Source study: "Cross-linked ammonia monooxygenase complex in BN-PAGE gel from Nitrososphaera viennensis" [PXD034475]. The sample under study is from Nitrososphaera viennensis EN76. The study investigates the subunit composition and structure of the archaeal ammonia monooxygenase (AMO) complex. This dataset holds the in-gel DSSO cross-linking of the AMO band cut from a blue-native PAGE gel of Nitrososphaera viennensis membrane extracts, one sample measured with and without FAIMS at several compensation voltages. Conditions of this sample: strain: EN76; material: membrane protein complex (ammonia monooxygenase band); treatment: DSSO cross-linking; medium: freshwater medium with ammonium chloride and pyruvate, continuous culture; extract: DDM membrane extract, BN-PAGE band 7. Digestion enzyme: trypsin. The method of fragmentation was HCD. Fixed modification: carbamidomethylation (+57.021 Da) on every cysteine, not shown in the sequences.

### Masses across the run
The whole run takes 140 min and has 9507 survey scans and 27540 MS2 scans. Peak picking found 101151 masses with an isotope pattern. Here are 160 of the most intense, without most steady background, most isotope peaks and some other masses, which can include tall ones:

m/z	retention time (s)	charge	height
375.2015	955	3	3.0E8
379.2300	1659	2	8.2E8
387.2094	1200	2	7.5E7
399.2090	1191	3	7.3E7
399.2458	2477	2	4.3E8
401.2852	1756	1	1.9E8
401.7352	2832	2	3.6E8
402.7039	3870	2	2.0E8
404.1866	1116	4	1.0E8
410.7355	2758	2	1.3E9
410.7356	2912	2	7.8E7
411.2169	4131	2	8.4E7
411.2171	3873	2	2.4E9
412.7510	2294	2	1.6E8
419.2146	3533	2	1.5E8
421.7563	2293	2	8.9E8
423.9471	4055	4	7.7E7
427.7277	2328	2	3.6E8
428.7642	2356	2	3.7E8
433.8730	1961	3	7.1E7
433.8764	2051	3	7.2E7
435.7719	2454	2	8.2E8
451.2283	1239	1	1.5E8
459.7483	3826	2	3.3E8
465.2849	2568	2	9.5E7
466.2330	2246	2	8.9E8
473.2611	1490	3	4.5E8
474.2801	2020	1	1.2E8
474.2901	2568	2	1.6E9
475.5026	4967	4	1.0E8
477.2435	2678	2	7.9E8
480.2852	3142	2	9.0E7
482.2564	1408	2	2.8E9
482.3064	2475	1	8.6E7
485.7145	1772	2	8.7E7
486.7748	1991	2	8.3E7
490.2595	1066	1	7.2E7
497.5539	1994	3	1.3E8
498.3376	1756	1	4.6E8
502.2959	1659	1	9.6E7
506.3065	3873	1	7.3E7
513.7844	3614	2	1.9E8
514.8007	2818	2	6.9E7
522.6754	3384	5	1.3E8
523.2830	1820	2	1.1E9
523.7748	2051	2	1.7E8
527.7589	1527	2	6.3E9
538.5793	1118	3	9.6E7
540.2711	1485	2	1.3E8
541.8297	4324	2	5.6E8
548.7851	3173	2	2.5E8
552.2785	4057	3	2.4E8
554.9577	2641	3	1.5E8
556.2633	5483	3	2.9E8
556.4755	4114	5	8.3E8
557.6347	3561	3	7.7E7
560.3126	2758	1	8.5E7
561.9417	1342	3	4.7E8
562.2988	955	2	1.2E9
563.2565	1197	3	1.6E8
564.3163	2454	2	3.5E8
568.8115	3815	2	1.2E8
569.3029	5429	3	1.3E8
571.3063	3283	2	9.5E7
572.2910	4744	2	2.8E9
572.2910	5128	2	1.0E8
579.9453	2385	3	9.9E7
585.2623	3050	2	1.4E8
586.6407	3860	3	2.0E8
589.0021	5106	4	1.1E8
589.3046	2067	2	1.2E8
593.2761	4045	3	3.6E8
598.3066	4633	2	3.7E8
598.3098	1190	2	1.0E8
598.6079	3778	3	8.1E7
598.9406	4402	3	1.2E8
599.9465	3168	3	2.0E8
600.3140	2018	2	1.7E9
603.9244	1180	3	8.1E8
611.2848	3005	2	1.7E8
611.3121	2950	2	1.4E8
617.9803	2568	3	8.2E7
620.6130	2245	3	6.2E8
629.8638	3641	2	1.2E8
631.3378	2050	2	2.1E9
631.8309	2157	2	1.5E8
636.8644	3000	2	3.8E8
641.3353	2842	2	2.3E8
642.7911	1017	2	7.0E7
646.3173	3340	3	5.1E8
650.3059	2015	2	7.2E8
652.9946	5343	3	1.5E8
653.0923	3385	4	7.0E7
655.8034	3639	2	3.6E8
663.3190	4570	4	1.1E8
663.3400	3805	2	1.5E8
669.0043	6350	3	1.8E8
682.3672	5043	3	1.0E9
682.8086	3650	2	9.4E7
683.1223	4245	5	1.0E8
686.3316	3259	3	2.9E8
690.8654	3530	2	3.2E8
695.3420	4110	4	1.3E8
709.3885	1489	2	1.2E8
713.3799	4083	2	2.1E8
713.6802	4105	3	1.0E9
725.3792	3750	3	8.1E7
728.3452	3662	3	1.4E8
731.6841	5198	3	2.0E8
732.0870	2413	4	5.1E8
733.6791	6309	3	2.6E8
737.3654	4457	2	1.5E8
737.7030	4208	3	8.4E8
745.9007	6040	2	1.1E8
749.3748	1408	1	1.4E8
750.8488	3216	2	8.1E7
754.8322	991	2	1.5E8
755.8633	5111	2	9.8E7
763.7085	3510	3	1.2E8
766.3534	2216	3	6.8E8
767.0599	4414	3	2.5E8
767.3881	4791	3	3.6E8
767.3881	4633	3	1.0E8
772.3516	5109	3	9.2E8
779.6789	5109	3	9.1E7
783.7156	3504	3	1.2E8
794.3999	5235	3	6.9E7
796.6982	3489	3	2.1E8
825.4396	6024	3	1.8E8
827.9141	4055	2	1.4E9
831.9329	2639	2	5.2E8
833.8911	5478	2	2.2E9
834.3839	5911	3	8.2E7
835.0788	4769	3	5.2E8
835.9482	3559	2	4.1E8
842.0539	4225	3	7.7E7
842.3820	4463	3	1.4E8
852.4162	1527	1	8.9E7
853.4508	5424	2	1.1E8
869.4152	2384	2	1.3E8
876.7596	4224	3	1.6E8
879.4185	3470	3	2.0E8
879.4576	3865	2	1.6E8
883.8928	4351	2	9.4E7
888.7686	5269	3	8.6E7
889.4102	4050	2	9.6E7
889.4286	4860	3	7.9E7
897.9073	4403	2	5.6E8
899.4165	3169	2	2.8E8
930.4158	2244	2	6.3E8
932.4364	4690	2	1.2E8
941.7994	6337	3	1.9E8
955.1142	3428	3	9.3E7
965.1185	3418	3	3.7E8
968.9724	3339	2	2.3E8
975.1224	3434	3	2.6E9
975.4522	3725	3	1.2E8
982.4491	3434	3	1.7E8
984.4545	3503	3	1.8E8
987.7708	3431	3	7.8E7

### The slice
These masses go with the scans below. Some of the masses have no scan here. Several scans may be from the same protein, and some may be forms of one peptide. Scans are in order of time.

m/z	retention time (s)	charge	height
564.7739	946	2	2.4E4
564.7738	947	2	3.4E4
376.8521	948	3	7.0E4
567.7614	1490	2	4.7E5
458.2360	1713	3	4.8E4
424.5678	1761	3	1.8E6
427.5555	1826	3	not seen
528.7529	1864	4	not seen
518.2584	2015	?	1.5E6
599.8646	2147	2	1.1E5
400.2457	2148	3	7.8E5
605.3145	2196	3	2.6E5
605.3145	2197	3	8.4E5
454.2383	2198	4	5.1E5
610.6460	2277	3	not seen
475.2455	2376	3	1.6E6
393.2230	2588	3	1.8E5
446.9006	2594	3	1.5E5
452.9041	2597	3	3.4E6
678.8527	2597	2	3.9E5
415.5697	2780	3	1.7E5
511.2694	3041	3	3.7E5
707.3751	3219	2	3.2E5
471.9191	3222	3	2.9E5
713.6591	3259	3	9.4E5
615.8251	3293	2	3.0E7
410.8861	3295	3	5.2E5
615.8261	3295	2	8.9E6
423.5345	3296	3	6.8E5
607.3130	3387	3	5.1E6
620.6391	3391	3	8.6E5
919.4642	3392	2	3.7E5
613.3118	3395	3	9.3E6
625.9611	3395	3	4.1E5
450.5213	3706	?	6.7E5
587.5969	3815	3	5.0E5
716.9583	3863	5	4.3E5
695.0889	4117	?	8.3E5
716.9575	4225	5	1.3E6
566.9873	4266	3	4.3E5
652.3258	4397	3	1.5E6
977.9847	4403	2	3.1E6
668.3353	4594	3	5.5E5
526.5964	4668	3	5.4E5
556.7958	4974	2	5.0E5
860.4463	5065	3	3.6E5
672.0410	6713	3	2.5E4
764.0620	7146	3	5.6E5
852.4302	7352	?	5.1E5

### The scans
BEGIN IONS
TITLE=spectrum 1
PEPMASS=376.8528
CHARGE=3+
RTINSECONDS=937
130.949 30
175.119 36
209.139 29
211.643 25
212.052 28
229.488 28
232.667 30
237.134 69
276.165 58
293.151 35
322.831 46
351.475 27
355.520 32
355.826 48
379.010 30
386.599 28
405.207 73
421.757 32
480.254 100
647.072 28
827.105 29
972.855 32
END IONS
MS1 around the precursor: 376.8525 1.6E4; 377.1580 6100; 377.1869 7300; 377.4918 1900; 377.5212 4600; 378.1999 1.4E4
Putative IDs: {"VHVSGPM(ox)ETR": "90%", "VHVSGP(ox)METR": "5%"}
Annotated peaks for the leading candidate: 175.119 [y(1)], 209.139 [a(2)], 237.134 [b(2)], 276.165 [y(2)], 355.520 [precursor-CH4SO(3+)], 405.207 [y(3)], 480.254 [b(5)]

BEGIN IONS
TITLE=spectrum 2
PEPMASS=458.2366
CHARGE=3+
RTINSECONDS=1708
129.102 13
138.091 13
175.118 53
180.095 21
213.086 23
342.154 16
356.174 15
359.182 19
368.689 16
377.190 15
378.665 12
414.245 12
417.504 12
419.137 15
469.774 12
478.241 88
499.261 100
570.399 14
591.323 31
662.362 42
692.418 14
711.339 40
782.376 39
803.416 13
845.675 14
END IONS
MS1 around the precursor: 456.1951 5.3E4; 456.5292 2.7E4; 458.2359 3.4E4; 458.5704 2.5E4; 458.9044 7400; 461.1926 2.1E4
Putative IDs: {"IRDNPDAITW(ox)R": "90%"}
Annotated peaks: 175.118 [y(1)], 213.086 [internal-PD], 356.174 [b(6)(2+)], 359.182 [y(2)-H2O], 377.190 [y(2)], 478.241 [y(3)], 499.261 [b(4)], 591.323 [y(4)], 662.362 [y(5)], 711.339 [b(6)], 782.376 [b(7)]

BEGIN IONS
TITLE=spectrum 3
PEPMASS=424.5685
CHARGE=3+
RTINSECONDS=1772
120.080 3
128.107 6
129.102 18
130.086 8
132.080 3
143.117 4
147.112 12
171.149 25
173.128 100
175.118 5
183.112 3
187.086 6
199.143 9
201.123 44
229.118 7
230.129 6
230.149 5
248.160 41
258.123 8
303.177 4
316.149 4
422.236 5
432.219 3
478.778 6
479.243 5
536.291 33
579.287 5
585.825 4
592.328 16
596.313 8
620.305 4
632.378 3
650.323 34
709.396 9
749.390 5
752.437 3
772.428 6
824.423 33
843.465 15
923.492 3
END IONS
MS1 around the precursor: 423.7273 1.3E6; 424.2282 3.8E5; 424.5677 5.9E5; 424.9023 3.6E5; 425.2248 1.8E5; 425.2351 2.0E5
Putative IDs: {"TVDLAGRPVDTK": "99%"}
Annotated peaks: 129.102 [y(1)-H2O], 130.086 [y(1)-NH3], 147.112 [y(1)], 173.128 [a(2)], 183.112 [b(2)-H2O], 201.123 [b(2)], 229.118 [internal-DL], 230.149 [y(2)-H2O], 248.160 [y(2)], 316.149 [b(3)], 422.236 [y(8)(2+)], 478.778 [y(9)(2+)], 536.291 [y(10)(2+)], 585.825 [y(11)(2+)], 772.428 [y(7)], 843.465 [y(8)]

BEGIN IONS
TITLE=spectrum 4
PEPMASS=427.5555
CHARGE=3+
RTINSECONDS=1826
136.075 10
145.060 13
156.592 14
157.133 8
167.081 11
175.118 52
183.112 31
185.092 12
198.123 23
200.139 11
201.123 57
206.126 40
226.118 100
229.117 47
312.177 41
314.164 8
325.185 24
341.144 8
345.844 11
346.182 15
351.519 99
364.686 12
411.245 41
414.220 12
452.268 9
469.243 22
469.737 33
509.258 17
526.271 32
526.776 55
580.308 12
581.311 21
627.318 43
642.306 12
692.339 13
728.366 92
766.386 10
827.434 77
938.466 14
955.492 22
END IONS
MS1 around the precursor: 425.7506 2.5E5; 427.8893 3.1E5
Putative IDs: {"IDPQVTTDVHR": "99%"}
Annotated peaks: 156.592 [y(2)(2+)], 175.118 [y(1)], 198.123 [internal-PQ-CO], 201.123 [a(2)], 206.126 [y(3)(2+)], 226.118 [internal-PQ], 229.117 [b(2)], 312.177 [y(2)], 314.164 [y(5)(2+)], 325.185 [internal-PQV], 341.144 [internal-DPQ], 351.519 [y(9)(3+)], 364.686 [y(6)(2+)], 411.245 [y(3)], 414.220 [y(7)(2+)], 469.243 [y(8)-H2O(2+)], 469.737 [y(8)-NH3(2+)], 526.271 [y(4)], 526.776 [y(9)(2+)], 627.318 [y(5)], 642.306 [internal-PQVTTD], 728.366 [y(6)], 827.434 [y(7)], 938.466 [y(8)-NH3], 955.492 [y(8)]

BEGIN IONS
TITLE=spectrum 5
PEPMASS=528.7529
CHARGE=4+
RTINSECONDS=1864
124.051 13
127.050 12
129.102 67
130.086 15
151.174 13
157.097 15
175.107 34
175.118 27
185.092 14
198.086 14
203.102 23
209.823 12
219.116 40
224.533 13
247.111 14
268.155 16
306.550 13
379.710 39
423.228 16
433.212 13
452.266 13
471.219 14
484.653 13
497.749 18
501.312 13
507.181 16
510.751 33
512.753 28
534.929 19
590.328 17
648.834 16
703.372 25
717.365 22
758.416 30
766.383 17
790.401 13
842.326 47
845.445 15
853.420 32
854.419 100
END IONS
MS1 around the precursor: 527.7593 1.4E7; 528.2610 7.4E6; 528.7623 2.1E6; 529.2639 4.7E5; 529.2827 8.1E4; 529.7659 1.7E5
Putative IDs: {"M(ox)VM(ox)VADHLQQHSSDVQVR": "90%"}
Annotated peaks: 175.118 [y(1)], 219.116 [a(2)], 247.111 [b(2)], 501.312 [y(4)], 512.753 [precursor-CH4SO(4+)], 648.834 [y(11)(2+)], 703.372 [y(6)], 717.365 [y(12)(2+)], 790.401 [y(7)]

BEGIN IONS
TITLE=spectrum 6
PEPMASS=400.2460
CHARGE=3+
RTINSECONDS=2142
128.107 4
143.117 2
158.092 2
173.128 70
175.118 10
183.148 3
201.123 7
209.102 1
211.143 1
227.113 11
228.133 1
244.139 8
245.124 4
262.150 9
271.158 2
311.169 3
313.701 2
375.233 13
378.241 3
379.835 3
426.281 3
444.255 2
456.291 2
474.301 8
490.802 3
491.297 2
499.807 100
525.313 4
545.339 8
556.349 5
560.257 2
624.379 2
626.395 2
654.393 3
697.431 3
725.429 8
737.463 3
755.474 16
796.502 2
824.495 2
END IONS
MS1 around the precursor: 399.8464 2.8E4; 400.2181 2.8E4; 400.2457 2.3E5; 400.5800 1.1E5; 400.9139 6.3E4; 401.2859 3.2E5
Putative IDs: {"SISRPIAVISR": "99%"}
Annotated peaks: 158.092 [y(1)-NH3], 173.128 [a(2)], 175.118 [y(1)], 183.148 [internal-PI-CO], 201.123 [b(2)], 211.143 [internal-PI], 244.139 [y(2)-H2O], 245.124 [y(2)-NH3], 262.150 [y(2)], 271.158 [b(5)(2+)], 375.233 [y(3)], 378.241 [y(7)(2+)], 444.255 [b(4)], 456.291 [y(8)(2+)], 474.301 [y(4)], 490.802 [y(9)-H2O(2+)], 491.297 [y(9)-NH3(2+)], 499.807 [y(9)(2+)], 545.339 [y(5)], 556.349 [y(10)(2+)], 626.395 [a(6)], 654.393 [b(6)], 697.431 [a(7)], 725.429 [b(7)], 737.463 [y(7)-H2O], 755.474 [y(7)], 796.502 [a(8)], 824.495 [b(8)]

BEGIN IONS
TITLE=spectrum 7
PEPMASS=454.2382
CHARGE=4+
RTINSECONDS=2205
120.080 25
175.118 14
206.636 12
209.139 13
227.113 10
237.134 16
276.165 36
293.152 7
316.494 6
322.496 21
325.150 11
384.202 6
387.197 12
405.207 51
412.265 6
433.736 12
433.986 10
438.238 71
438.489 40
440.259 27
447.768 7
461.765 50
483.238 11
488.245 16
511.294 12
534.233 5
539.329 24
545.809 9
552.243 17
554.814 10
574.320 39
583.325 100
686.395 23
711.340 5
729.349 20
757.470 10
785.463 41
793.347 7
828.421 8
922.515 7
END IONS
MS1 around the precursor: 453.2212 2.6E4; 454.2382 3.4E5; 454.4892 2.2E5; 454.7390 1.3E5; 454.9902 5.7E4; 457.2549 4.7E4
Against scan 1, the neutral mass is about 685.39 Da heavier. The peaks in common include that scan's y(1), y(2) and y(3). Moved by the same mass: scan 1's b(2) to 922.515 (b(8) here).
Putative IDs: {"SRPVVFVHVSGPM(ox)ETR": "99%"}
Annotated peaks: 120.080 [imm. F], 175.118 [y(1)], 209.139 [internal-VH-CO], 227.113 [b(2)-NH3], 237.134 [internal-VH], 276.165 [y(2)], 293.152 [y(5)-CH4SO(2+)], 325.150 [y(5)(2+)], 384.202 [internal-FVH], 387.197 [y(3)-H2O], 405.207 [y(3)], 412.265 [a(4)], 438.238 [precursor-CH4SO(4+)], 438.489 [precursor-CH4SO(4+) iso1], 440.259 [b(4)], 461.765 [b(8)(2+)], 488.245 [y(4)-CH4SO], 511.294 [b(9)(2+)], 534.233 [y(4)-H2O], 539.329 [b(5)], 545.809 [b(10)-H2O(2+)], 552.243 [y(4)], 554.814 [b(10)(2+)], 574.320 [b(11)-H2O(2+)], 583.325 [b(11)(2+)], 686.395 [b(6)], 729.349 [y(7)-CH4SO], 757.470 [a(7)], 785.463 [b(7)], 793.347 [y(7)], 828.421 [y(8)-CH4SO], 922.515 [b(8)]

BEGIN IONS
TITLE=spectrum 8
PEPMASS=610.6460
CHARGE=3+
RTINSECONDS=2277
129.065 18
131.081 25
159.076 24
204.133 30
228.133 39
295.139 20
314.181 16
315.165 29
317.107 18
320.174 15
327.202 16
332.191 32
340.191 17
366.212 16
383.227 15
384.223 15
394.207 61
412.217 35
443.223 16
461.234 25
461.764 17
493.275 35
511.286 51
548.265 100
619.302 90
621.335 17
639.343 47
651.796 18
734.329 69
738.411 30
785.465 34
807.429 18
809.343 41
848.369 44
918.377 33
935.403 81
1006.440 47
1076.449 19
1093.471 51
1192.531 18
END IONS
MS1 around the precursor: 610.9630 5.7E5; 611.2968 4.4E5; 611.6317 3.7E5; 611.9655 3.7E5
Putative IDs: {"SRPVVFVHVSGPM(diox)ETR": "35%", "other": "65%"}
Annotated peaks: 461.764 [b(8)(2+)], 785.465 [b(7)], 809.343 [y(7)]

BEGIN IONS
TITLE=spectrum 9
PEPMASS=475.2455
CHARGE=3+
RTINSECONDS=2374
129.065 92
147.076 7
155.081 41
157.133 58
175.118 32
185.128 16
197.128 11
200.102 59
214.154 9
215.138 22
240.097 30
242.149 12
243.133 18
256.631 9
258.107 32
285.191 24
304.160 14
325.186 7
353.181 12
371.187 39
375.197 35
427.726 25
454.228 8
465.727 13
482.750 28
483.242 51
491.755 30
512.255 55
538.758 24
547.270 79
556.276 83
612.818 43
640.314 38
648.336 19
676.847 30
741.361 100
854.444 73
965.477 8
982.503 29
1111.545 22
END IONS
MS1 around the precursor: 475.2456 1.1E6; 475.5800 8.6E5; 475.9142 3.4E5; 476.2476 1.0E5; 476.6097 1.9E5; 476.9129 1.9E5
Putative IDs: {"AGAIEQLTQHAER": "99%"}
Annotated peaks: 129.065 [b(2)], 157.133 [internal-AI-CO], 175.118 [y(1)], 185.128 [internal-AI], 197.128 [internal-LT-H2O], 200.102 [b(3)], 214.154 [internal-QL-CO], 215.138 [internal-LT], 240.097 [internal-EQ-H2O], 242.149 [internal-QL], 243.133 [internal-IE], 256.631 [y(4)(2+)], 258.107 [internal-EQ], 304.160 [y(2)], 371.187 [y(6)(2+)], 375.197 [y(3)], 427.726 [y(7)(2+)], 482.750 [y(8)-H2O(2+)], 483.242 [y(8)-NH3(2+)], 491.755 [y(8)(2+)], 512.255 [y(4)], 547.270 [y(9)-H2O(2+)], 556.276 [y(9)(2+)], 612.818 [y(10)(2+)], 640.314 [y(5)], 648.336 [y(11)(2+)], 676.847 [y(12)(2+)], 741.361 [y(6)], 854.444 [y(7)], 965.477 [y(8)-NH3], 982.503 [y(8)], 1111.545 [y(9)]

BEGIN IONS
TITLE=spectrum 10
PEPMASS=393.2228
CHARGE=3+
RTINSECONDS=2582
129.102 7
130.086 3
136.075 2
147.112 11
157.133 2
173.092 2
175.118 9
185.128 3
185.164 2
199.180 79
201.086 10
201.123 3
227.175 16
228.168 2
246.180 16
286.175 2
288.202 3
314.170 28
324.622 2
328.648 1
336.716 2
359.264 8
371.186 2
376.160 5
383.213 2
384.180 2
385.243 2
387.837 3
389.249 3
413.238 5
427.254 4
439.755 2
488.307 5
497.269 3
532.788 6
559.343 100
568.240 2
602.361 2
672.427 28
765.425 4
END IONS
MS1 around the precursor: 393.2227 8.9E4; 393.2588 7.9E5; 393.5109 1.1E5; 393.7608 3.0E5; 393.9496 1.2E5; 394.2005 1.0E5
Putative IDs: {"IADIYNK(lac)IR": "30%", "other": "70%"}
Annotated peaks: 136.075 [imm. Y], 157.133 [a(2)], 175.118 [y(1)], 185.128 [b(2)], 288.202 [y(2)], 383.213 [y(5)(2+)], 385.243 [a(4)], 413.238 [b(4)], 439.755 [y(6)(2+)], 497.269 [y(7)(2+)], 532.788 [y(8)(2+)], 602.361 [y(4)], 765.425 [y(5)]

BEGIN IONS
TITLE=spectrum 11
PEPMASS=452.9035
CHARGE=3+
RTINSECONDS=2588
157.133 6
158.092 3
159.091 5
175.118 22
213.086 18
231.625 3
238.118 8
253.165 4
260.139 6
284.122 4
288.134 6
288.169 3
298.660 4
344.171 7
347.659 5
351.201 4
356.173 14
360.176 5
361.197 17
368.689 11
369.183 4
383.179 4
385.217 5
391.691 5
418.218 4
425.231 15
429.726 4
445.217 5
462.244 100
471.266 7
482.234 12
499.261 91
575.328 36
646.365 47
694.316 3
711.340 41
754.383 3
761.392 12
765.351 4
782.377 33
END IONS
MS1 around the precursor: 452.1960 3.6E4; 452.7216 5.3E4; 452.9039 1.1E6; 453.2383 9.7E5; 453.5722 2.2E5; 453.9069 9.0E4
Compared with scan 2, this peptide measures about 16.00 Da lighter. Shared peaks include that scan's b(4), b(6), b(6)(2+), b(7) and y(1). Moved by the same mass: that scan's y(2) to 361.197, y(3) to 462.244, y(4) to 575.328, y(5) to 646.365.
Putative IDs: {"IRDNPDAITWR": "99%"}
Annotated peaks: 158.092 [y(1)-NH3], 159.091 [imm. W], 175.118 [y(1)], 213.086 [internal-PD], 231.625 [y(3)(2+)], 253.165 [b(2)-NH3], 260.139 [internal-TW-CO], 284.122 [internal-PDA], 288.134 [internal-TW], 288.169 [y(4)(2+)], 298.660 [b(5)(2+)], 344.171 [y(2)-NH3], 347.659 [b(6)-NH3(2+)], 356.173 [b(6)(2+)], 361.197 [y(2)], 383.179 [b(7)-NH3(2+)], 385.217 [b(3)], 391.691 [b(7)(2+)], 429.726 [y(7)(2+)], 445.217 [y(3)-NH3], 462.244 [y(3)], 471.266 [a(4)], 482.234 [b(4)-NH3], 499.261 [b(4)], 575.328 [y(4)], 646.365 [y(5)], 694.316 [b(6)-NH3], 711.340 [b(6)], 754.383 [a(7)], 761.392 [y(6)], 765.351 [b(7)-NH3], 782.377 [b(7)]

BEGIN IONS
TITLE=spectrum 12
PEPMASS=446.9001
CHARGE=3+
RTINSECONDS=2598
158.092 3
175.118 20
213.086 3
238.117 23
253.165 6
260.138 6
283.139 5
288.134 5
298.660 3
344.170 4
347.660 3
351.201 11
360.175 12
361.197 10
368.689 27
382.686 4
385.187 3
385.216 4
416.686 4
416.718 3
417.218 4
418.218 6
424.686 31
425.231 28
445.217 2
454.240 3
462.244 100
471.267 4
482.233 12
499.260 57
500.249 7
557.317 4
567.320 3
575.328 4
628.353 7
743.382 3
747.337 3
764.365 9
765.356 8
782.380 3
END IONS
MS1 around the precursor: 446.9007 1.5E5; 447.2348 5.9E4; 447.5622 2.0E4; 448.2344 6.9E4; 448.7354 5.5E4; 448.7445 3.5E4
Against scan 11, this peptide measures about 18.01 Da lighter. Shared peaks include scan 11's b(3), b(4), b(5)(2+), y(1), y(2), y(3) and y(4). Moved by the same mass, divided by the ion's charge: scan 11's b(7) to 764.365, b(7)(2+) to 382.686, y(6) to 743.382.
Putative IDs: {"IRDNPD(-h2o)AITWR": "70%", "other": "30%"}
Annotated peaks: 158.092 [y(1)-NH3], 175.118 [y(1)], 253.165 [b(2)-NH3], 260.138 [internal-TW-CO], 288.134 [internal-TW], 298.660 [b(5)(2+)], 344.170 [y(2)-NH3], 361.197 [y(2)], 382.686 [b(7)(2+)], 385.216 [b(3)], 445.217 [y(3)-NH3], 462.244 [y(3)], 471.267 [a(4)], 482.233 [b(4)-NH3], 499.260 [b(4)], 557.317 [y(4)-H2O], 575.328 [y(4)], 628.353 [y(5)-H2O], 743.382 [y(6)], 747.337 [b(7)-NH3], 764.365 [b(7)]

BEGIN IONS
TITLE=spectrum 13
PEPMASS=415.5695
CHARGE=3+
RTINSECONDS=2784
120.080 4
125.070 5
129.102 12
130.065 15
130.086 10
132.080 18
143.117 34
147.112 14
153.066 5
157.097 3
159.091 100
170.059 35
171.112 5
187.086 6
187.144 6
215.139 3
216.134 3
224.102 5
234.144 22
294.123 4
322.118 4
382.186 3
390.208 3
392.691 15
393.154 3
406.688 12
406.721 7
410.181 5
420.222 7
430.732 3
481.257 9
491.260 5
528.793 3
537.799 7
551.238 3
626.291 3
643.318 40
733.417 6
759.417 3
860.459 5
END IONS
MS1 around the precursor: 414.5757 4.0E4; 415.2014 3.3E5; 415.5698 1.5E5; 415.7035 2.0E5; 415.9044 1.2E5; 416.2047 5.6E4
Putative IDs: {"GILTTNHTFLK": "99%"}
Annotated peaks: 120.080 [imm. F], 129.102 [y(1)-H2O], 130.086 [y(1)-NH3], 143.117 [a(2)], 147.112 [y(1)], 171.112 [b(2)], 430.732 [y(7)(2+)], 481.257 [y(8)(2+)], 528.793 [y(9)-H2O(2+)], 537.799 [y(9)(2+)], 759.417 [y(6)], 860.459 [y(7)]

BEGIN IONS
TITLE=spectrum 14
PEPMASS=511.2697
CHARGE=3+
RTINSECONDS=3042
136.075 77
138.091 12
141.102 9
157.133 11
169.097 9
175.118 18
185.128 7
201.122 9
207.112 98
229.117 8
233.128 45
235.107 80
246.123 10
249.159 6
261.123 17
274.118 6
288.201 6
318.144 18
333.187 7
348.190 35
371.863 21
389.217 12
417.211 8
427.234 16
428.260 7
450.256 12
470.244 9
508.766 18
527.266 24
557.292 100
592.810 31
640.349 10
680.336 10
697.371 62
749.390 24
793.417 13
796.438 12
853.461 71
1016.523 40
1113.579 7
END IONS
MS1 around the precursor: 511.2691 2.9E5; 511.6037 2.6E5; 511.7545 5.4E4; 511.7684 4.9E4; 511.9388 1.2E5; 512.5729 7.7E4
Putative IDs: {"AYLAPYGVGLGHASR": "99%"}
Annotated peaks: 136.075 [imm. Y], 141.102 [internal-AP-CO], 157.133 [internal-LA-CO], 169.097 [internal-AP], 175.118 [y(1)], 185.128 [internal-LA], 207.112 [a(2)], 233.128 [internal-PY-CO], 235.107 [b(2)], 261.123 [internal-PY], 318.144 [internal-PYG], 333.187 [y(3)], 348.190 [b(3)], 417.211 [internal-PYGV], 427.234 [y(9)(2+)], 470.244 [y(4)], 508.766 [y(10)(2+)], 527.266 [y(5)], 557.292 [y(11)(2+)], 592.810 [y(12)(2+)], 640.349 [y(6)], 697.371 [y(7)], 796.438 [y(8)], 853.461 [y(9)], 1016.523 [y(10)], 1113.579 [y(11)]

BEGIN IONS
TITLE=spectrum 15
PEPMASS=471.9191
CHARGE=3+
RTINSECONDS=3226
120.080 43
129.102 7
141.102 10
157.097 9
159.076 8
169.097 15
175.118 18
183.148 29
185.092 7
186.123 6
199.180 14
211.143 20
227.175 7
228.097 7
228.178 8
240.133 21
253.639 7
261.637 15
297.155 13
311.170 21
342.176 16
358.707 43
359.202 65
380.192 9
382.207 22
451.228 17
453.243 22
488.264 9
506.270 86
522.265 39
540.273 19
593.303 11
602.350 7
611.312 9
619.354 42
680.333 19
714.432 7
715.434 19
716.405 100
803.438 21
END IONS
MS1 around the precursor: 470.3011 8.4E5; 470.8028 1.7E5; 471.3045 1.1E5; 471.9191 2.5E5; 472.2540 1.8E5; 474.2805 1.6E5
Putative IDs: {"PAAAAASASPLFPSR": "99%"}
Annotated peaks: 120.080 [imm. F], 141.102 [a(2)], 157.097 [internal-SP-CO], 159.076 [internal-AS], 169.097 [b(2)], 175.118 [y(1)], 183.148 [internal-PL-CO], 185.092 [internal-SP], 211.143 [internal-PL], 240.133 [b(3)], 253.639 [y(4)(2+)], 311.170 [b(4)], 342.176 [y(3)-NH3], 358.707 [y(6)(2+)], 359.202 [y(3)], 382.207 [b(5)], 453.243 [b(6)], 488.264 [y(4)-H2O], 506.270 [y(4)], 522.265 [b(7)-H2O], 540.273 [b(7)], 593.303 [b(8)-H2O], 611.312 [b(8)], 619.354 [y(5)], 680.333 [b(9)-H2O], 716.405 [y(6)], 803.438 [y(7)]

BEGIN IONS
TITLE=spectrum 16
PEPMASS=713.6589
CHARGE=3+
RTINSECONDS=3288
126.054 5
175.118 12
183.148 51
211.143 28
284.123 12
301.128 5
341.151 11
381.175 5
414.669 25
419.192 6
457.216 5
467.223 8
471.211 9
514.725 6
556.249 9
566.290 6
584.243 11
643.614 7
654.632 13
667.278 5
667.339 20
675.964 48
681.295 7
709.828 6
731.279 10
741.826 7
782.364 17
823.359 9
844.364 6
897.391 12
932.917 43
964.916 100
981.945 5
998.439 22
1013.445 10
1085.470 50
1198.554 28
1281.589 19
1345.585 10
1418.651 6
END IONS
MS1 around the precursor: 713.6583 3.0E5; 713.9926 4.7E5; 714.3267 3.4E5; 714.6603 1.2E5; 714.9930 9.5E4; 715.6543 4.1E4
Putative IDs: {"LPPADYHM(ox)ISTDDTVYER": "99%"}
Annotated peaks: 175.118 [y(1)], 183.148 [a(2)], 211.143 [b(2)], 284.123 [internal-PAD], 301.128 [internal-YH], 381.175 [internal-PPAD], 467.223 [y(3)], 471.211 [b(8)(2+)], 566.290 [y(4)], 584.243 [internal-PADYH], 643.614 [y(16)(3+)], 667.339 [y(5)], 675.964 [y(17)(3+)], 681.295 [internal-PPADYH], 709.828 [y(12)-CH4SO(2+)], 731.279 [internal-PADYHM(ox)], 741.826 [y(12)(2+)], 782.364 [y(6)], 823.359 [y(13)(2+)], 897.391 [y(7)], 932.917 [y(16)-CH4SO(2+)], 964.916 [y(16)(2+)], 998.439 [y(8)], 1013.445 [y(17)(2+)], 1085.470 [y(9)], 1198.554 [y(10)], 1281.589 [y(11)-CH4SO], 1345.585 [y(11)], 1418.651 [y(12)-CH4SO]

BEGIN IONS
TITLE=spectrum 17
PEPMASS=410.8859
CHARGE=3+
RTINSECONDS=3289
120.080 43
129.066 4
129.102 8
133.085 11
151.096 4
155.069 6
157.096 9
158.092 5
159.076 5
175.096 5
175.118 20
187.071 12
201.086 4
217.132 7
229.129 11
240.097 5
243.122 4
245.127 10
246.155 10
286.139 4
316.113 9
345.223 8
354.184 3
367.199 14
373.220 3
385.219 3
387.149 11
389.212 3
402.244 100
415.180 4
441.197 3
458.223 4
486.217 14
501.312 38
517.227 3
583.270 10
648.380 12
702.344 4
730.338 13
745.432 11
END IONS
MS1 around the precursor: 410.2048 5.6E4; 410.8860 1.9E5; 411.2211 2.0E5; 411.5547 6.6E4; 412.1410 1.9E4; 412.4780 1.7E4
Putative IDs: {"VGEEAPFVGVAR": "99%"}
Annotated peaks: 120.080 [imm. F], 129.102 [a(2)], 157.096 [b(2)], 158.092 [y(1)-NH3], 159.076 [internal-GE-CO], 175.118 [y(1)], 187.071 [internal-GE], 201.086 [internal-EA], 217.132 [internal-PF-CO], 229.129 [y(2)-NH3], 245.127 [internal-PF], 246.155 [y(2)], 286.139 [b(3)], 316.113 [internal-GEE], 345.223 [y(3)], 373.220 [y(7)(2+)], 385.219 [y(4)-NH3], 387.149 [internal-GEEA], 402.244 [y(4)], 415.180 [b(4)], 458.223 [a(5)], 486.217 [b(5)], 501.312 [y(5)], 583.270 [b(6)], 648.380 [y(6)], 702.344 [a(7)], 730.338 [b(7)], 745.432 [y(7)]

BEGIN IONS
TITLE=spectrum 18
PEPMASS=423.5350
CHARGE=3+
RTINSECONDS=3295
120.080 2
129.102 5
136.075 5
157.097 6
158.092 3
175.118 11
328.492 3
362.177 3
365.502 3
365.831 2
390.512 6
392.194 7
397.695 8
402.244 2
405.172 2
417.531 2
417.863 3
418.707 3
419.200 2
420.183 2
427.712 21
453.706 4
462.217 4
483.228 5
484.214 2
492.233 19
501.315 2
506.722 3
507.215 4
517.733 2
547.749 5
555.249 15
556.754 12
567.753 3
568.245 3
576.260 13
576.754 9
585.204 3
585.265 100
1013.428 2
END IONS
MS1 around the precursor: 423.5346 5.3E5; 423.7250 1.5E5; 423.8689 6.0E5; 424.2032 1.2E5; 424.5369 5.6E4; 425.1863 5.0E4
Putative IDs: unassigned

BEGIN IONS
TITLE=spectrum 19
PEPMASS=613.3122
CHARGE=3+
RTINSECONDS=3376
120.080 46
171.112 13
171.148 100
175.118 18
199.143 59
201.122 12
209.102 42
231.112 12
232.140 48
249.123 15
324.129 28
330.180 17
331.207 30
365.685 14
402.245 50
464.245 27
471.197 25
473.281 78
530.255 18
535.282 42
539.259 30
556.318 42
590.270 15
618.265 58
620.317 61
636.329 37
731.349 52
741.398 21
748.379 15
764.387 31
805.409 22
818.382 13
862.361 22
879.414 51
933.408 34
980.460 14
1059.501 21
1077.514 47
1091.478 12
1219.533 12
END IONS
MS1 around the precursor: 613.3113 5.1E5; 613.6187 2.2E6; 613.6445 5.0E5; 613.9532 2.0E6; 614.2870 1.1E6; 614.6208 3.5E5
Putative IDs: {"VVFTVTNPTDQTATTSR": "99%"}
Annotated peaks: 120.080 [imm. F], 171.148 [a(2)], 175.118 [y(1)], 199.143 [b(2)], 201.122 [internal-TV], 231.112 [internal-FT-H2O], 249.123 [internal-FT], 464.245 [y(4)], 530.255 [y(10)-H2O(2+)], 535.282 [y(5)], 539.259 [y(10)(2+)], 636.329 [y(6)], 764.387 [y(7)], 879.414 [y(8)], 980.460 [y(9)], 1059.501 [y(10)-H2O], 1077.514 [y(10)]
Likely interfering peptide: AHDFFLSDTGQM(ox)AAVGR (3+, m/z 613.62): 209.102 [b(2)], 232.140 [y(2)], 324.129 [b(3)], 331.207 [y(3)], 402.245 [y(4)], 471.197 [b(4)], 473.281 [y(5)], 618.265 [b(5)], 620.317 [y(6)], 731.349 [b(6)], 748.379 [y(7)], 818.382 [b(7)], 933.408 [b(8)], 1091.478 [b(10)], 1219.533 [b(11)]

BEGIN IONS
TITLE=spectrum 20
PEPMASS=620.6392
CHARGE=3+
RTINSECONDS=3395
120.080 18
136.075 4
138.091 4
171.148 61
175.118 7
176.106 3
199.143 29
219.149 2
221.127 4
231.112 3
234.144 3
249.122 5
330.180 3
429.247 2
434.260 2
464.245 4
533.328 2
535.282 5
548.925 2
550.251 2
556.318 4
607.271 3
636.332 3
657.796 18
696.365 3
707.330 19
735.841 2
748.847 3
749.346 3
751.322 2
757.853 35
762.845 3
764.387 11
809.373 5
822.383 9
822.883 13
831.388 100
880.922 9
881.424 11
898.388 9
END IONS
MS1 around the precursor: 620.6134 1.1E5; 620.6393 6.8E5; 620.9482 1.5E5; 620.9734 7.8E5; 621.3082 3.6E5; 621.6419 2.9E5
Relative to scan 19, the neutral mass is about 21.98 Da heavier. The peaks in common include scan 19's b(2), y(1), y(4), y(5), y(6) and y(7). Shifted by that mass, divided by the ion's charge: that scan's y(10)(2+) to 550.251.
Putative IDs: {"VVFTVTNPTDQTATTSR with a sodium ion in place of a proton (+21.982 Da) (unlocalised)": "90%"}
Annotated peaks: 120.080 [imm. F], 171.148 [a(2)], 175.118 [y(1)], 199.143 [b(2)], 221.127 [internal-FT-CO], 231.112 [internal-FT-H2O], 249.122 [internal-FT], 429.247 [b(4)-H2O], 464.245 [y(4)], 535.282 [y(5)], 550.251 [y(10)(2+)], 607.271 [y(11)(2+)], 636.332 [y(6)], 657.796 [y(12)(2+)], 707.330 [y(13)(2+)], 748.847 [y(14)-H2O(2+)], 749.346 [y(14)-NH3(2+)], 757.853 [y(14)(2+)], 764.387 [y(7)], 822.383 [y(15)-H2O(2+)], 822.883 [y(15)-H2O(2+) iso1], 831.388 [y(15)(2+)], 880.922 [y(16)(2+)], 881.424 [y(16)(2+) iso1]

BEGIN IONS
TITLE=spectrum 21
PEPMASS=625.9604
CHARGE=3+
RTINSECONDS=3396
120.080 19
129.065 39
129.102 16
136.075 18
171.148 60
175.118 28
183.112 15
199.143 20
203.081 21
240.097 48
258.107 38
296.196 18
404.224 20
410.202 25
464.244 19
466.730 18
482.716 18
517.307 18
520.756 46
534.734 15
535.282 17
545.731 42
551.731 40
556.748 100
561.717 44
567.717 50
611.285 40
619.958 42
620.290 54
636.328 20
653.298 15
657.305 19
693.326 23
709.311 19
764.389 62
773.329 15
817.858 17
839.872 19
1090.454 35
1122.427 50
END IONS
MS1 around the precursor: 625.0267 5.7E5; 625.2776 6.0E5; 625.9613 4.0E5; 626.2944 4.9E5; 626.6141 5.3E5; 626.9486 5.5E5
Putative IDs: {"VVFTVTNPTDQTATTSR with a calcium ion in place of two protons (+37.947 Da) (unlocalised)": "40%", "other": "60%"}
Annotated peaks: 120.080 [imm. F], 171.148 [a(2)], 175.118 [y(1)], 199.143 [b(2)], 464.244 [y(4)], 535.282 [y(5)], 619.958 [precursor-H2O(3+)], 620.290 [precursor-NH3(3+)], 636.328 [y(6)], 764.389 [y(7)]

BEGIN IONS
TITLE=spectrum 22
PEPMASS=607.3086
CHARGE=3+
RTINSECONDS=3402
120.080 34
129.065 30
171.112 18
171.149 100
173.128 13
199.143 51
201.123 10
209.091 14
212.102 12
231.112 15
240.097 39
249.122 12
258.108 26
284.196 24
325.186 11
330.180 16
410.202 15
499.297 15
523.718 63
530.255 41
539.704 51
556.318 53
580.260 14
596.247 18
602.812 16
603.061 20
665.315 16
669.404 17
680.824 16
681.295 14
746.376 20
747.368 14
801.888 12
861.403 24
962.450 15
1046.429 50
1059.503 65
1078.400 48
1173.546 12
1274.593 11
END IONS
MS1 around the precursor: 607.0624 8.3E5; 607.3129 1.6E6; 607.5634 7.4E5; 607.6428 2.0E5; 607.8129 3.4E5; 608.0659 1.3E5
Putative IDs: {"VVFTVTNPTDQT(-h2o)ATTSR": "10%", "VVFTVTNPTDQTAT(-h2o)TSR": "10%", "VVFTVTNPTDQTATT(-h2o)SR": "10%", "VVFTVTNPTDQTATTS(-h2o)R": "5%", "other": "65%"}
Annotated peaks for the leading candidate: 120.080 [imm. F], 171.149 [a(2)], 199.143 [b(2)], 530.255 [y(10)(2+)], 746.376 [y(7)], 861.403 [y(8)], 962.450 [y(9)], 1059.503 [y(10)], 1173.546 [y(11)], 1274.593 [y(12)]

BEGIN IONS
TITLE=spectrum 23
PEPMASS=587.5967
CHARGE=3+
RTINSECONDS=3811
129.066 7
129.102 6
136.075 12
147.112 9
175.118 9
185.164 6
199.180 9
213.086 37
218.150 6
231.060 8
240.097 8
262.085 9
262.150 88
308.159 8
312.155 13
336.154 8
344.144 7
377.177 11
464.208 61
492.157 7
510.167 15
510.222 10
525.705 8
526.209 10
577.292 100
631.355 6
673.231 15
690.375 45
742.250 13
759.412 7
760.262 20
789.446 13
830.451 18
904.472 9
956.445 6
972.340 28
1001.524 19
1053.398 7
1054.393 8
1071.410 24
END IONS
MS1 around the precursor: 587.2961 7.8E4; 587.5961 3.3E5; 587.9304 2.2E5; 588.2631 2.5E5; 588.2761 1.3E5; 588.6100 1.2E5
Putative IDs: {"NM(ox)TM(ox)YSPDVILSDSR": "99%"}
Annotated peaks: 136.075 [imm. Y], 175.118 [y(1)], 213.086 [internal-PD], 262.085 [b(2)], 262.150 [y(2)], 312.155 [internal-PDV], 377.177 [y(3)], 464.208 [y(4)], 492.157 [b(4)-H2O], 510.167 [b(4)], 577.292 [y(5)], 673.231 [b(5)], 690.375 [y(6)], 742.250 [b(6)-H2O], 760.262 [b(6)], 789.446 [y(7)], 904.472 [y(8)], 972.340 [b(8)], 1001.524 [y(9)], 1053.398 [b(9)-H2O], 1054.393 [b(9)-NH3], 1071.410 [b(9)]

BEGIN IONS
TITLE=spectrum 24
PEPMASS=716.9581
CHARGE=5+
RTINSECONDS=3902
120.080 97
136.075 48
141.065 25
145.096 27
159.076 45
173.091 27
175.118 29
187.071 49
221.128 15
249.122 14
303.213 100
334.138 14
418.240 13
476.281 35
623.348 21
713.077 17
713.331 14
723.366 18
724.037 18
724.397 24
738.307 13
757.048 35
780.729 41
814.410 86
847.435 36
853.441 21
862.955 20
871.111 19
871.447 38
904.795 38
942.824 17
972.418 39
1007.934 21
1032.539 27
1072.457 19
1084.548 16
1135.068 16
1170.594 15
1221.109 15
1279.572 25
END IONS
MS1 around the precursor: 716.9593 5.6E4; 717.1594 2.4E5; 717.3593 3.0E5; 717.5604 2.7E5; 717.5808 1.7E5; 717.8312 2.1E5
Putative IDs: {"GEFTGTYITAVTATSN(deam)EIKESPLHGTQNTIN(deam)KR": "70%", "GEFTGTYITAVTATSNEIKESPLHGTQN(deam)TIN(deam)KR": "5%", "other": "25%"}
Annotated peaks for the leading candidate: 120.080 [imm. F], 136.075 [imm. Y], 145.096 [internal-TA-CO], 159.076 [a(2)], 173.091 [internal-TA], 175.118 [y(1)], 187.071 [b(2)], 221.128 [internal-FT-CO], 249.122 [internal-FT], 303.213 [y(2)], 334.138 [b(3)], 418.240 [y(3)], 723.366 [y(19)(3+)], 738.307 [b(7)-H2O], 757.048 [y(20)(3+)], 780.729 [y(21)(3+)], 814.410 [y(22)(3+)], 847.435 [y(23)(3+)], 853.441 [y(15)-H2O(2+)], 871.111 [y(24)(3+)], 871.447 [y(24)(3+) iso1], 904.795 [y(25)(3+)], 1032.539 [y(9)], 1084.548 [y(19)(2+)], 1135.068 [y(20)(2+)], 1170.594 [y(21)(2+)], 1221.109 [y(22)(2+)]

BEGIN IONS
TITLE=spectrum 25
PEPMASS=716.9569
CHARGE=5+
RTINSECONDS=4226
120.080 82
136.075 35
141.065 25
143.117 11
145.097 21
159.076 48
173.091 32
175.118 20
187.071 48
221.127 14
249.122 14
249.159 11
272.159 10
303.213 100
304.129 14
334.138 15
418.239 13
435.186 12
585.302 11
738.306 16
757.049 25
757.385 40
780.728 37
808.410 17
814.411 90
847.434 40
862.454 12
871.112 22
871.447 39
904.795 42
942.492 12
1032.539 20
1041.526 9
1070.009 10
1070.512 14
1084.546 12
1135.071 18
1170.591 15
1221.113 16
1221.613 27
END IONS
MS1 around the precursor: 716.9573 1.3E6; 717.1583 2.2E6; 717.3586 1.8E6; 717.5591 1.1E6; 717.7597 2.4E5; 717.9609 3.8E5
Putative IDs: {"GEFTGTYITAVTATSN(deam)EIKESPLHGTQNTIN(deam)KR": "90%"}
Annotated peaks: 120.080 [imm. F], 136.075 [imm. Y], 145.097 [internal-TA-CO], 159.076 [a(2)], 173.091 [internal-TA], 175.118 [y(1)], 187.071 [b(2)], 221.127 [internal-FT-CO], 249.122 [internal-FT], 272.159 [internal-TAV], 303.213 [y(2)], 334.138 [b(3)], 418.239 [y(3)], 435.186 [b(4)], 585.302 [y(10)(2+)], 738.306 [b(7)-H2O], 757.049 [y(20)(3+)], 757.385 [y(20)(3+) iso1], 780.728 [y(21)(3+)], 814.411 [y(22)(3+)], 847.434 [y(23)(3+)], 862.454 [y(15)(2+)], 871.112 [y(24)(3+)], 871.447 [y(24)(3+) iso1], 904.795 [y(25)(3+)], 942.492 [y(26)(3+)], 1032.539 [y(9)], 1084.546 [y(19)(2+)], 1135.071 [y(20)(2+)], 1170.591 [y(21)(2+)], 1221.113 [y(22)(2+)], 1221.613 [y(22)(2+) iso1]

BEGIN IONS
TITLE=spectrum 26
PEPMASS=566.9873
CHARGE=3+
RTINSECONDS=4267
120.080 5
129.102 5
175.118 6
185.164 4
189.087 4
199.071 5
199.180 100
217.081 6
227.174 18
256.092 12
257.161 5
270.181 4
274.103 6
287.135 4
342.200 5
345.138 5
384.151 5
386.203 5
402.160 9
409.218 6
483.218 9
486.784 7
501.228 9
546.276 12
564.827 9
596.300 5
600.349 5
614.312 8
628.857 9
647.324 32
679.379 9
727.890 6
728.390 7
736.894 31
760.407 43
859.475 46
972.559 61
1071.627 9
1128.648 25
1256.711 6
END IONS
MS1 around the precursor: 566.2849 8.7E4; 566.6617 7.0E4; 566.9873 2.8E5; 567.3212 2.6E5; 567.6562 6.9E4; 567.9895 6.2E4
Putative IDs: {"LIDTGAGVLVITHYAR": "99%"}
Annotated peaks: 175.118 [y(1)], 189.087 [internal-DT-CO], 199.071 [internal-DT-H2O], 199.180 [a(2)], 217.081 [internal-DT], 227.174 [b(2)], 256.092 [internal-DTG-H2O], 270.181 [internal-GVL], 274.103 [internal-DTG], 287.135 [internal-TGAG], 342.200 [b(3)], 345.138 [internal-DTGA], 409.218 [y(3)], 486.784 [y(8)(2+)], 546.276 [y(4)], 564.827 [y(10)(2+)], 600.349 [y(11)(2+)], 628.857 [y(12)(2+)], 647.324 [y(5)], 679.379 [y(13)(2+)], 727.890 [y(14)-H2O(2+)], 728.390 [y(14)-H2O(2+) iso1], 736.894 [y(14)(2+)], 760.407 [y(6)], 859.475 [y(7)], 972.559 [y(8)], 1071.627 [y(9)], 1128.648 [y(10)], 1256.711 [y(12)]

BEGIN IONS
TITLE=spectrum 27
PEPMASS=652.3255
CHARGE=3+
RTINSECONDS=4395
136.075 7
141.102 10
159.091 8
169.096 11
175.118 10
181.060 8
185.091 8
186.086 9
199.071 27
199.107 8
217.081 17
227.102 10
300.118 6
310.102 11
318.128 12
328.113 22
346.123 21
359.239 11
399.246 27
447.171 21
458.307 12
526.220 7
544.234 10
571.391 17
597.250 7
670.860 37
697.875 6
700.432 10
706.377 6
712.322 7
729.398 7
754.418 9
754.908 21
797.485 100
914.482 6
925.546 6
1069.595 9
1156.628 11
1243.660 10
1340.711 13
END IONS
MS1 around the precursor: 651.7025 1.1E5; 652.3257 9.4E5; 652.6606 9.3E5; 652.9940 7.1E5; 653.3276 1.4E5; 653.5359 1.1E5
Putative IDs: {"(ac)-SSETPAPSSGSQPELVLAR": "99%"}
Annotated peaks: 141.102 [internal-PA-CO], 169.096 [internal-PA], 175.118 [y(1)], 185.091 [internal-PS], 199.071 [b(2)-H2O], 199.107 [internal-TP], 217.081 [b(2)], 227.102 [internal-PE], 318.128 [a(3)], 328.113 [b(3)-H2O], 346.123 [b(3)], 359.239 [y(3)], 399.246 [y(7)(2+)], 447.171 [b(4)], 458.307 [y(4)], 544.234 [internal-PSSGSQ], 571.391 [y(5)], 597.250 [b(6)-H2O], 670.860 [y(13)(2+)], 700.432 [y(6)], 706.377 [y(14)(2+)], 754.908 [y(15)(2+)], 797.485 [y(7)], 925.546 [y(8)], 1069.595 [y(10)], 1156.628 [y(11)], 1243.660 [y(12)], 1340.711 [y(13)]

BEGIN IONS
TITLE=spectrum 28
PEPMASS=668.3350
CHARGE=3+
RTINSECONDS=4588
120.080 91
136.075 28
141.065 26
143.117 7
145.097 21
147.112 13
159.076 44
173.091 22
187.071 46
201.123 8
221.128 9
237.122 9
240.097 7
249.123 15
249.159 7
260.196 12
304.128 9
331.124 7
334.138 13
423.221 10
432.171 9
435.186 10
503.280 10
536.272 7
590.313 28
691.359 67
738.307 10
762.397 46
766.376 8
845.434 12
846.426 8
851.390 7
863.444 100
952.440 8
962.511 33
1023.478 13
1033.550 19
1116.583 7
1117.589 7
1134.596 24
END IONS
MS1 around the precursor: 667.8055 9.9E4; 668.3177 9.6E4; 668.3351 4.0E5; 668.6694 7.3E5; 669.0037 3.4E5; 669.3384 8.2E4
Compared with scan 25, the neutral mass is about 1577.76 Da lighter. Recurring here: that scan's b(2), b(3) and b(4).
Putative IDs: {"GEFTGTYITAVTATSNEIK": "99%"}
Annotated peaks: 120.080 [imm. F], 136.075 [imm. Y], 145.097 [internal-TA-CO], 147.112 [y(1)], 159.076 [a(2)], 173.091 [internal-TA], 187.071 [b(2)], 201.123 [internal-VT], 221.128 [internal-FT-CO], 249.123 [internal-FT], 260.196 [y(2)], 331.124 [internal-SNE], 334.138 [b(3)], 423.221 [y(8)-H2O(2+)], 432.171 [internal-TSNE], 435.186 [b(4)], 503.280 [y(4)], 590.313 [y(5)], 691.359 [y(6)], 738.307 [b(7)-H2O], 762.397 [y(7)], 845.434 [y(8)-H2O], 851.390 [b(8)-H2O], 863.444 [y(8)], 952.440 [b(9)-H2O], 962.511 [y(9)], 1023.478 [b(10)-H2O], 1033.550 [y(10)], 1116.583 [y(11)-H2O], 1117.589 [y(11)-H2O iso1], 1134.596 [y(11)]

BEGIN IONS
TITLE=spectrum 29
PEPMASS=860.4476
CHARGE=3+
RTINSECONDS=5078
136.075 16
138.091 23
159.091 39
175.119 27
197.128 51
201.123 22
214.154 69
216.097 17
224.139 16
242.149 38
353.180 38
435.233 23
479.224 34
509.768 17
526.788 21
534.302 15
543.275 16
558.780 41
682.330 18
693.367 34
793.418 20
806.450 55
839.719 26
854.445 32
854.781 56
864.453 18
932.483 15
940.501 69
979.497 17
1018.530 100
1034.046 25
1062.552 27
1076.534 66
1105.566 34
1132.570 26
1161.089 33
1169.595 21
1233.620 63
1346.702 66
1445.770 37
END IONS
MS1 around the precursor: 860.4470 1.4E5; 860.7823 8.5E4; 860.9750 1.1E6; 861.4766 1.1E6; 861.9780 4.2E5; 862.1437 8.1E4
Putative IDs: {"QLQSGWPSLHVITNPDLGYNIAR": "99%"}
Annotated peaks: 136.075 [imm. Y], 159.091 [imm. W], 175.119 [y(1)], 201.123 [internal-SL], 214.154 [a(2)], 216.097 [internal-QS], 224.139 [b(2)-H2O], 242.149 [b(2)], 353.180 [b(3)-NH3], 435.233 [internal-PSLH], 509.768 [y(9)(2+)], 534.302 [internal-PSLHV], 558.780 [b(10)-H2O(2+)], 682.330 [b(6)-H2O], 693.367 [y(6)], 806.450 [y(7)], 854.445 [precursor-H2O(3+)], 854.781 [precursor-H2O(3+) iso1], 940.501 [y(17)(2+)], 979.497 [b(9)-H2O], 1018.530 [y(9)], 1105.566 [y(20)(2+)], 1132.570 [y(10)], 1161.089 [y(21)-NH3(2+)], 1169.595 [y(21)(2+)], 1445.770 [y(13)]

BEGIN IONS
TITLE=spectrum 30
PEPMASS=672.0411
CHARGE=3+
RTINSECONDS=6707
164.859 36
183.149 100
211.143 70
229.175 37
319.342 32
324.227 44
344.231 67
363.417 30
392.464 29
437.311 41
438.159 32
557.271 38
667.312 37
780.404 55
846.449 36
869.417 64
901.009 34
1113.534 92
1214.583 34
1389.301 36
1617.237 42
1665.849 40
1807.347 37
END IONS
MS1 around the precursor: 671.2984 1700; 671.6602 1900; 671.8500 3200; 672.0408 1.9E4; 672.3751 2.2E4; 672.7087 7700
Putative IDs: {"LPLILIHTPFGLDFFDR": "90%"}
Annotated peaks: 183.149 [a(2)], 211.143 [b(2)], 324.227 [b(3)], 437.311 [b(4)], 557.271 [y(9)(2+)], 667.312 [y(11)-H2O(2+)], 780.404 [y(13)-H2O(2+)], 869.417 [y(7)], 1113.534 [y(9)], 1214.583 [y(10)]

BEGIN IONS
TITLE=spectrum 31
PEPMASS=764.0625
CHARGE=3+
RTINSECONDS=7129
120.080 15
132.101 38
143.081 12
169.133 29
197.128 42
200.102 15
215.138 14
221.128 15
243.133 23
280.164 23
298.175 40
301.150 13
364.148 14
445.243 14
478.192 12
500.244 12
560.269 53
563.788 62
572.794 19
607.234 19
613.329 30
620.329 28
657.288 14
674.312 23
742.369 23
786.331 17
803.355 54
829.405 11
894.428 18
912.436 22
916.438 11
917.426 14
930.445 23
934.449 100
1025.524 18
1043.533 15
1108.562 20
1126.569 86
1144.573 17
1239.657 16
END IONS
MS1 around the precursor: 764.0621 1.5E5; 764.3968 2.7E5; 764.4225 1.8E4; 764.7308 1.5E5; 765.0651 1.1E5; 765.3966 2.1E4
Putative IDs: {"AAGTAQIESTLTLVPVTFDNEI": "99%"}
Annotated peaks: 120.080 [imm. F], 132.101 [y(1)], 143.081 [b(2)], 169.133 [internal-VP-CO], 197.128 [internal-VP], 200.102 [b(3)], 215.138 [internal-TL], 243.133 [y(2)-H2O], 280.164 [internal-PVT-H2O], 298.175 [internal-PVT], 301.150 [b(4)], 364.148 [internal-TFD], 445.243 [internal-PVTF], 478.192 [internal-TFDN], 500.244 [b(6)], 560.269 [internal-PVTFD], 613.329 [b(7)], 674.312 [internal-PVTFDN], 742.369 [b(8)], 829.405 [b(9)], 912.436 [b(10)-H2O], 916.438 [y(8)-H2O], 917.426 [y(8)-NH3], 930.445 [b(10)], 934.449 [y(8)], 1025.524 [b(11)-H2O], 1043.533 [b(11)], 1126.569 [b(12)-H2O], 1144.573 [b(12)], 1239.657 [b(13)-H2O]

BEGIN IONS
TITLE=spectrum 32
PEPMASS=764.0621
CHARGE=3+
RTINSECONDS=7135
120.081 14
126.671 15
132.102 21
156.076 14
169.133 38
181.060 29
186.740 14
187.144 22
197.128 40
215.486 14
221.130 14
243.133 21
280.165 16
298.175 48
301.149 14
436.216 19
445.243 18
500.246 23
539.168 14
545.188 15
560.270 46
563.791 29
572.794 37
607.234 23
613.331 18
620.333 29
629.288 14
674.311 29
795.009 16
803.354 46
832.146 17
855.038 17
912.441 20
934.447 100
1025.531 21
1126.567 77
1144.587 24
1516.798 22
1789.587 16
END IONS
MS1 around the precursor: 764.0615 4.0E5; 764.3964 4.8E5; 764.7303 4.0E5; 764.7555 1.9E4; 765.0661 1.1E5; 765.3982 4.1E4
The same precursor as scan 31 and at about the same time. Recurring here: that scan's b(4), b(6), b(7), b(12), y(1) and y(8).
Putative IDs: {"AAGTAQIESTLTLVPVTFDNEI": "90%"}
Annotated peaks: 120.081 [imm. F], 132.102 [y(1)], 243.133 [y(2)-H2O], 280.165 [internal-PVT-H2O], 298.175 [internal-PVT], 301.149 [b(4)], 445.243 [internal-PVTF], 500.246 [b(6)], 560.270 [internal-PVTFD], 613.331 [b(7)], 674.311 [internal-PVTFDN], 912.441 [b(10)-H2O], 934.447 [y(8)], 1025.531 [b(11)-H2O], 1126.567 [b(12)-H2O], 1144.587 [b(12)]

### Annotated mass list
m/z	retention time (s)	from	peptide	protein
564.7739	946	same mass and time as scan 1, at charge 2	VHVSGPM(ox)ETR (site uncertain)	Putative glycosyltransferase (A0A060HM41)
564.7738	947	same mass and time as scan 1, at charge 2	VHVSGPM(ox)ETR (site uncertain)	Putative glycosyltransferase (A0A060HM41)
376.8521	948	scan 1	VHVSGPM(ox)ETR (site uncertain)	Putative glycosyltransferase (A0A060HM41)
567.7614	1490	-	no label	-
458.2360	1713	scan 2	IRDNPDAITW(ox)R	Late embryogenesis abundant protein LEA-2 subgroup domain-containing protein (A0A060HQV1)
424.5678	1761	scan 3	TVDLAGRPVDTK	RDD family protein (A0A060HQC1)
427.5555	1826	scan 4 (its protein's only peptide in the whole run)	IDPQVTTDVHR	priA (rests on one peptide)
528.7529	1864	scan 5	M(ox)VM(ox)VADHLQQHSSDVQVR	Putative glycosyltransferase (A0A060HM41)
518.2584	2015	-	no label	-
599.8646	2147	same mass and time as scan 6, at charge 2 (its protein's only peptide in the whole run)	SISRPIAVISR	Putative Methyl-accepting chemotaxis sensory transducer (A0A060HPS3) (rests on one peptide)
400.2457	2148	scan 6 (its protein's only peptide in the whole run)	SISRPIAVISR	Putative Methyl-accepting chemotaxis sensory transducer (A0A060HPS3) (rests on one peptide)
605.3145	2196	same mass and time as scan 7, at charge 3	SRPVVFVHVSGPM(ox)ETR	Putative glycosyltransferase (A0A060HM41)
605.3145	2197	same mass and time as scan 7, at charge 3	SRPVVFVHVSGPM(ox)ETR	Putative glycosyltransferase (A0A060HM41)
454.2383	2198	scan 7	SRPVVFVHVSGPM(ox)ETR	Putative glycosyltransferase (A0A060HM41)
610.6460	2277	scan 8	SRPVVFVHVSGPM(diox)ETR (only a guess)	Putative glycosyltransferase (A0A060HM41), if the peptide is right
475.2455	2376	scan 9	AGAIEQLTQHAER	ftsY
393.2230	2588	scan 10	IADIYNK(lac)IR (only a guess)	Late embryogenesis abundant protein LEA-2 subgroup domain-containing protein (A0A060HQV1), if the peptide is right
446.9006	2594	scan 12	IRDNPD(-h2o)AITWR (uncertain)	Late embryogenesis abundant protein LEA-2 subgroup domain-containing protein (A0A060HQV1), if the peptide is right
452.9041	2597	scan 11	IRDNPDAITWR	Late embryogenesis abundant protein LEA-2 subgroup domain-containing protein (A0A060HQV1)
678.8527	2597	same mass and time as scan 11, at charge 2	IRDNPDAITWR	Late embryogenesis abundant protein LEA-2 subgroup domain-containing protein (A0A060HQV1)
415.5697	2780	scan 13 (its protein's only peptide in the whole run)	GILTTNHTFLK	argC (rests on one peptide)
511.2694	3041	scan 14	AYLAPYGVGLGHASR	Putative glycosyltransferase (A0A060HM41)
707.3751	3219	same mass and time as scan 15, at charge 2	PAAAAASASPLFPSR	ftsY
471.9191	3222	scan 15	PAAAAASASPLFPSR	ftsY
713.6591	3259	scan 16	LPPADYHM(ox)ISTDDTVYER	Glycosyltransferase 2-like domain-containing protein (A0A060HPF0)
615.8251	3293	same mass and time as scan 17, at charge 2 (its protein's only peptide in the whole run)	VGEEAPFVGVAR	PKD domain-containing protein (A0A060HBT0) (rests on one peptide)
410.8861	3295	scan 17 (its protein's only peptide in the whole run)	VGEEAPFVGVAR	PKD domain-containing protein (A0A060HBT0) (rests on one peptide)
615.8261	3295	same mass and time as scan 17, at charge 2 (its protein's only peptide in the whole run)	VGEEAPFVGVAR	PKD domain-containing protein (A0A060HBT0) (rests on one peptide)
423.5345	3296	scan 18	no label	-
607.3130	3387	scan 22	VVFTVTNPTDQT(-h2o)ATTSR (only a guess)	Late embryogenesis abundant protein LEA-2 subgroup domain-containing protein (A0A060HQV1), if the peptide is right
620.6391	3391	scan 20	VVFTVTNPTDQTATTSR with a sodium ion in place of a proton (+21.982 Da) (unlocalised)	Late embryogenesis abundant protein LEA-2 subgroup domain-containing protein (A0A060HQV1)
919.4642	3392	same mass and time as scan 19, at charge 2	VVFTVTNPTDQTATTSR	Late embryogenesis abundant protein LEA-2 subgroup domain-containing protein (A0A060HQV1)
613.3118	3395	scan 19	VVFTVTNPTDQTATTSR	Late embryogenesis abundant protein LEA-2 subgroup domain-containing protein (A0A060HQV1)
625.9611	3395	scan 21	VVFTVTNPTDQTATTSR with a calcium ion in place of two protons (+37.947 Da) (unlocalised) (only a guess)	Late embryogenesis abundant protein LEA-2 subgroup domain-containing protein (A0A060HQV1), if the peptide is right
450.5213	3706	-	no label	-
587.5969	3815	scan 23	NM(ox)TM(ox)YSPDVILSDSR	Putative glycosyltransferase (A0A060HM41)
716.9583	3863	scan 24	GEFTGTYITAVTATSN(deam)EIKESPLHGTQNTIN(deam)KR (uncertain)	AVD of Gallus gallus, a contaminant, if the peptide is right
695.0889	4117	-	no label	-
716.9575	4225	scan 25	GEFTGTYITAVTATSN(deam)EIKESPLHGTQNTIN(deam)KR	AVD of Gallus gallus, a contaminant
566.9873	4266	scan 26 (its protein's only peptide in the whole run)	LIDTGAGVLVITHYAR	sufC (rests on one peptide)
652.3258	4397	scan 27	(ac)-SSETPAPSSGSQPELVLAR	RDD family protein (A0A060HQC1)
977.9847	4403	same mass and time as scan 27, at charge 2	(ac)-SSETPAPSSGSQPELVLAR	RDD family protein (A0A060HQC1)
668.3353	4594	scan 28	GEFTGTYITAVTATSNEIK	AVD of Gallus gallus, a contaminant
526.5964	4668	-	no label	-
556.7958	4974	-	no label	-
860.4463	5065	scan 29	QLQSGWPSLHVITNPDLGYNIAR	Glycosyltransferase 2-like domain-containing protein (A0A060HPF0)
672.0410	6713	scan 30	LPLILIHTPFGLDFFDR	Putative peptidase M50 (A0A060HH13)
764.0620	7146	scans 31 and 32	AAGTAQIESTLTLVPVTFDNEI	Late embryogenesis abundant protein LEA-2 subgroup domain-containing protein (A0A060HQV1)
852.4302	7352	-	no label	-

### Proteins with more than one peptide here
- Scans 1, 5, 7, 14 and 23: 5 peptides of Putative glycosyltransferase (NVIE_004520, A0A060HM41). These scans cover residues 4-36, 96-110 and 221-236 of its 396 residues. Scan 8 may belong here too.
- Scans 2, 11, 19, 20, 31 and 32: 3 peptides of Late embryogenesis abundant protein LEA-2 subgroup domain-containing protein (NVIE_013120, A0A060HQV1). These scans cover residues 59-75 and 133-165 of its 165 residues. Scans 10, 12, 21 and 22 may belong here too.
- Scans 3 and 27: 2 peptides of RDD family protein (NVIE_011420, A0A060HQC1). These scans cover residues 2-20 and 101-112 of its 171 residues.
- Scans 9 and 15: 2 peptides of Signal recognition particle receptor FtsY (ftsY, A0A060HW94). These scans cover residues 148-160 and 346-360 of its 521 residues.
- Scans 16 and 29: 2 peptides of Glycosyltransferase 2-like domain-containing protein (NVIE_008700, A0A060HPF0). These scans cover residues 51-73 and 90-107 of its 277 residues.
- Scans 25 and 28: 2 peptides of Avidin (AVD, P02701, Gallus gallus), a common contaminant. These scans cover residues 51-83 of its 152 residues. Scan 24 may belong here too.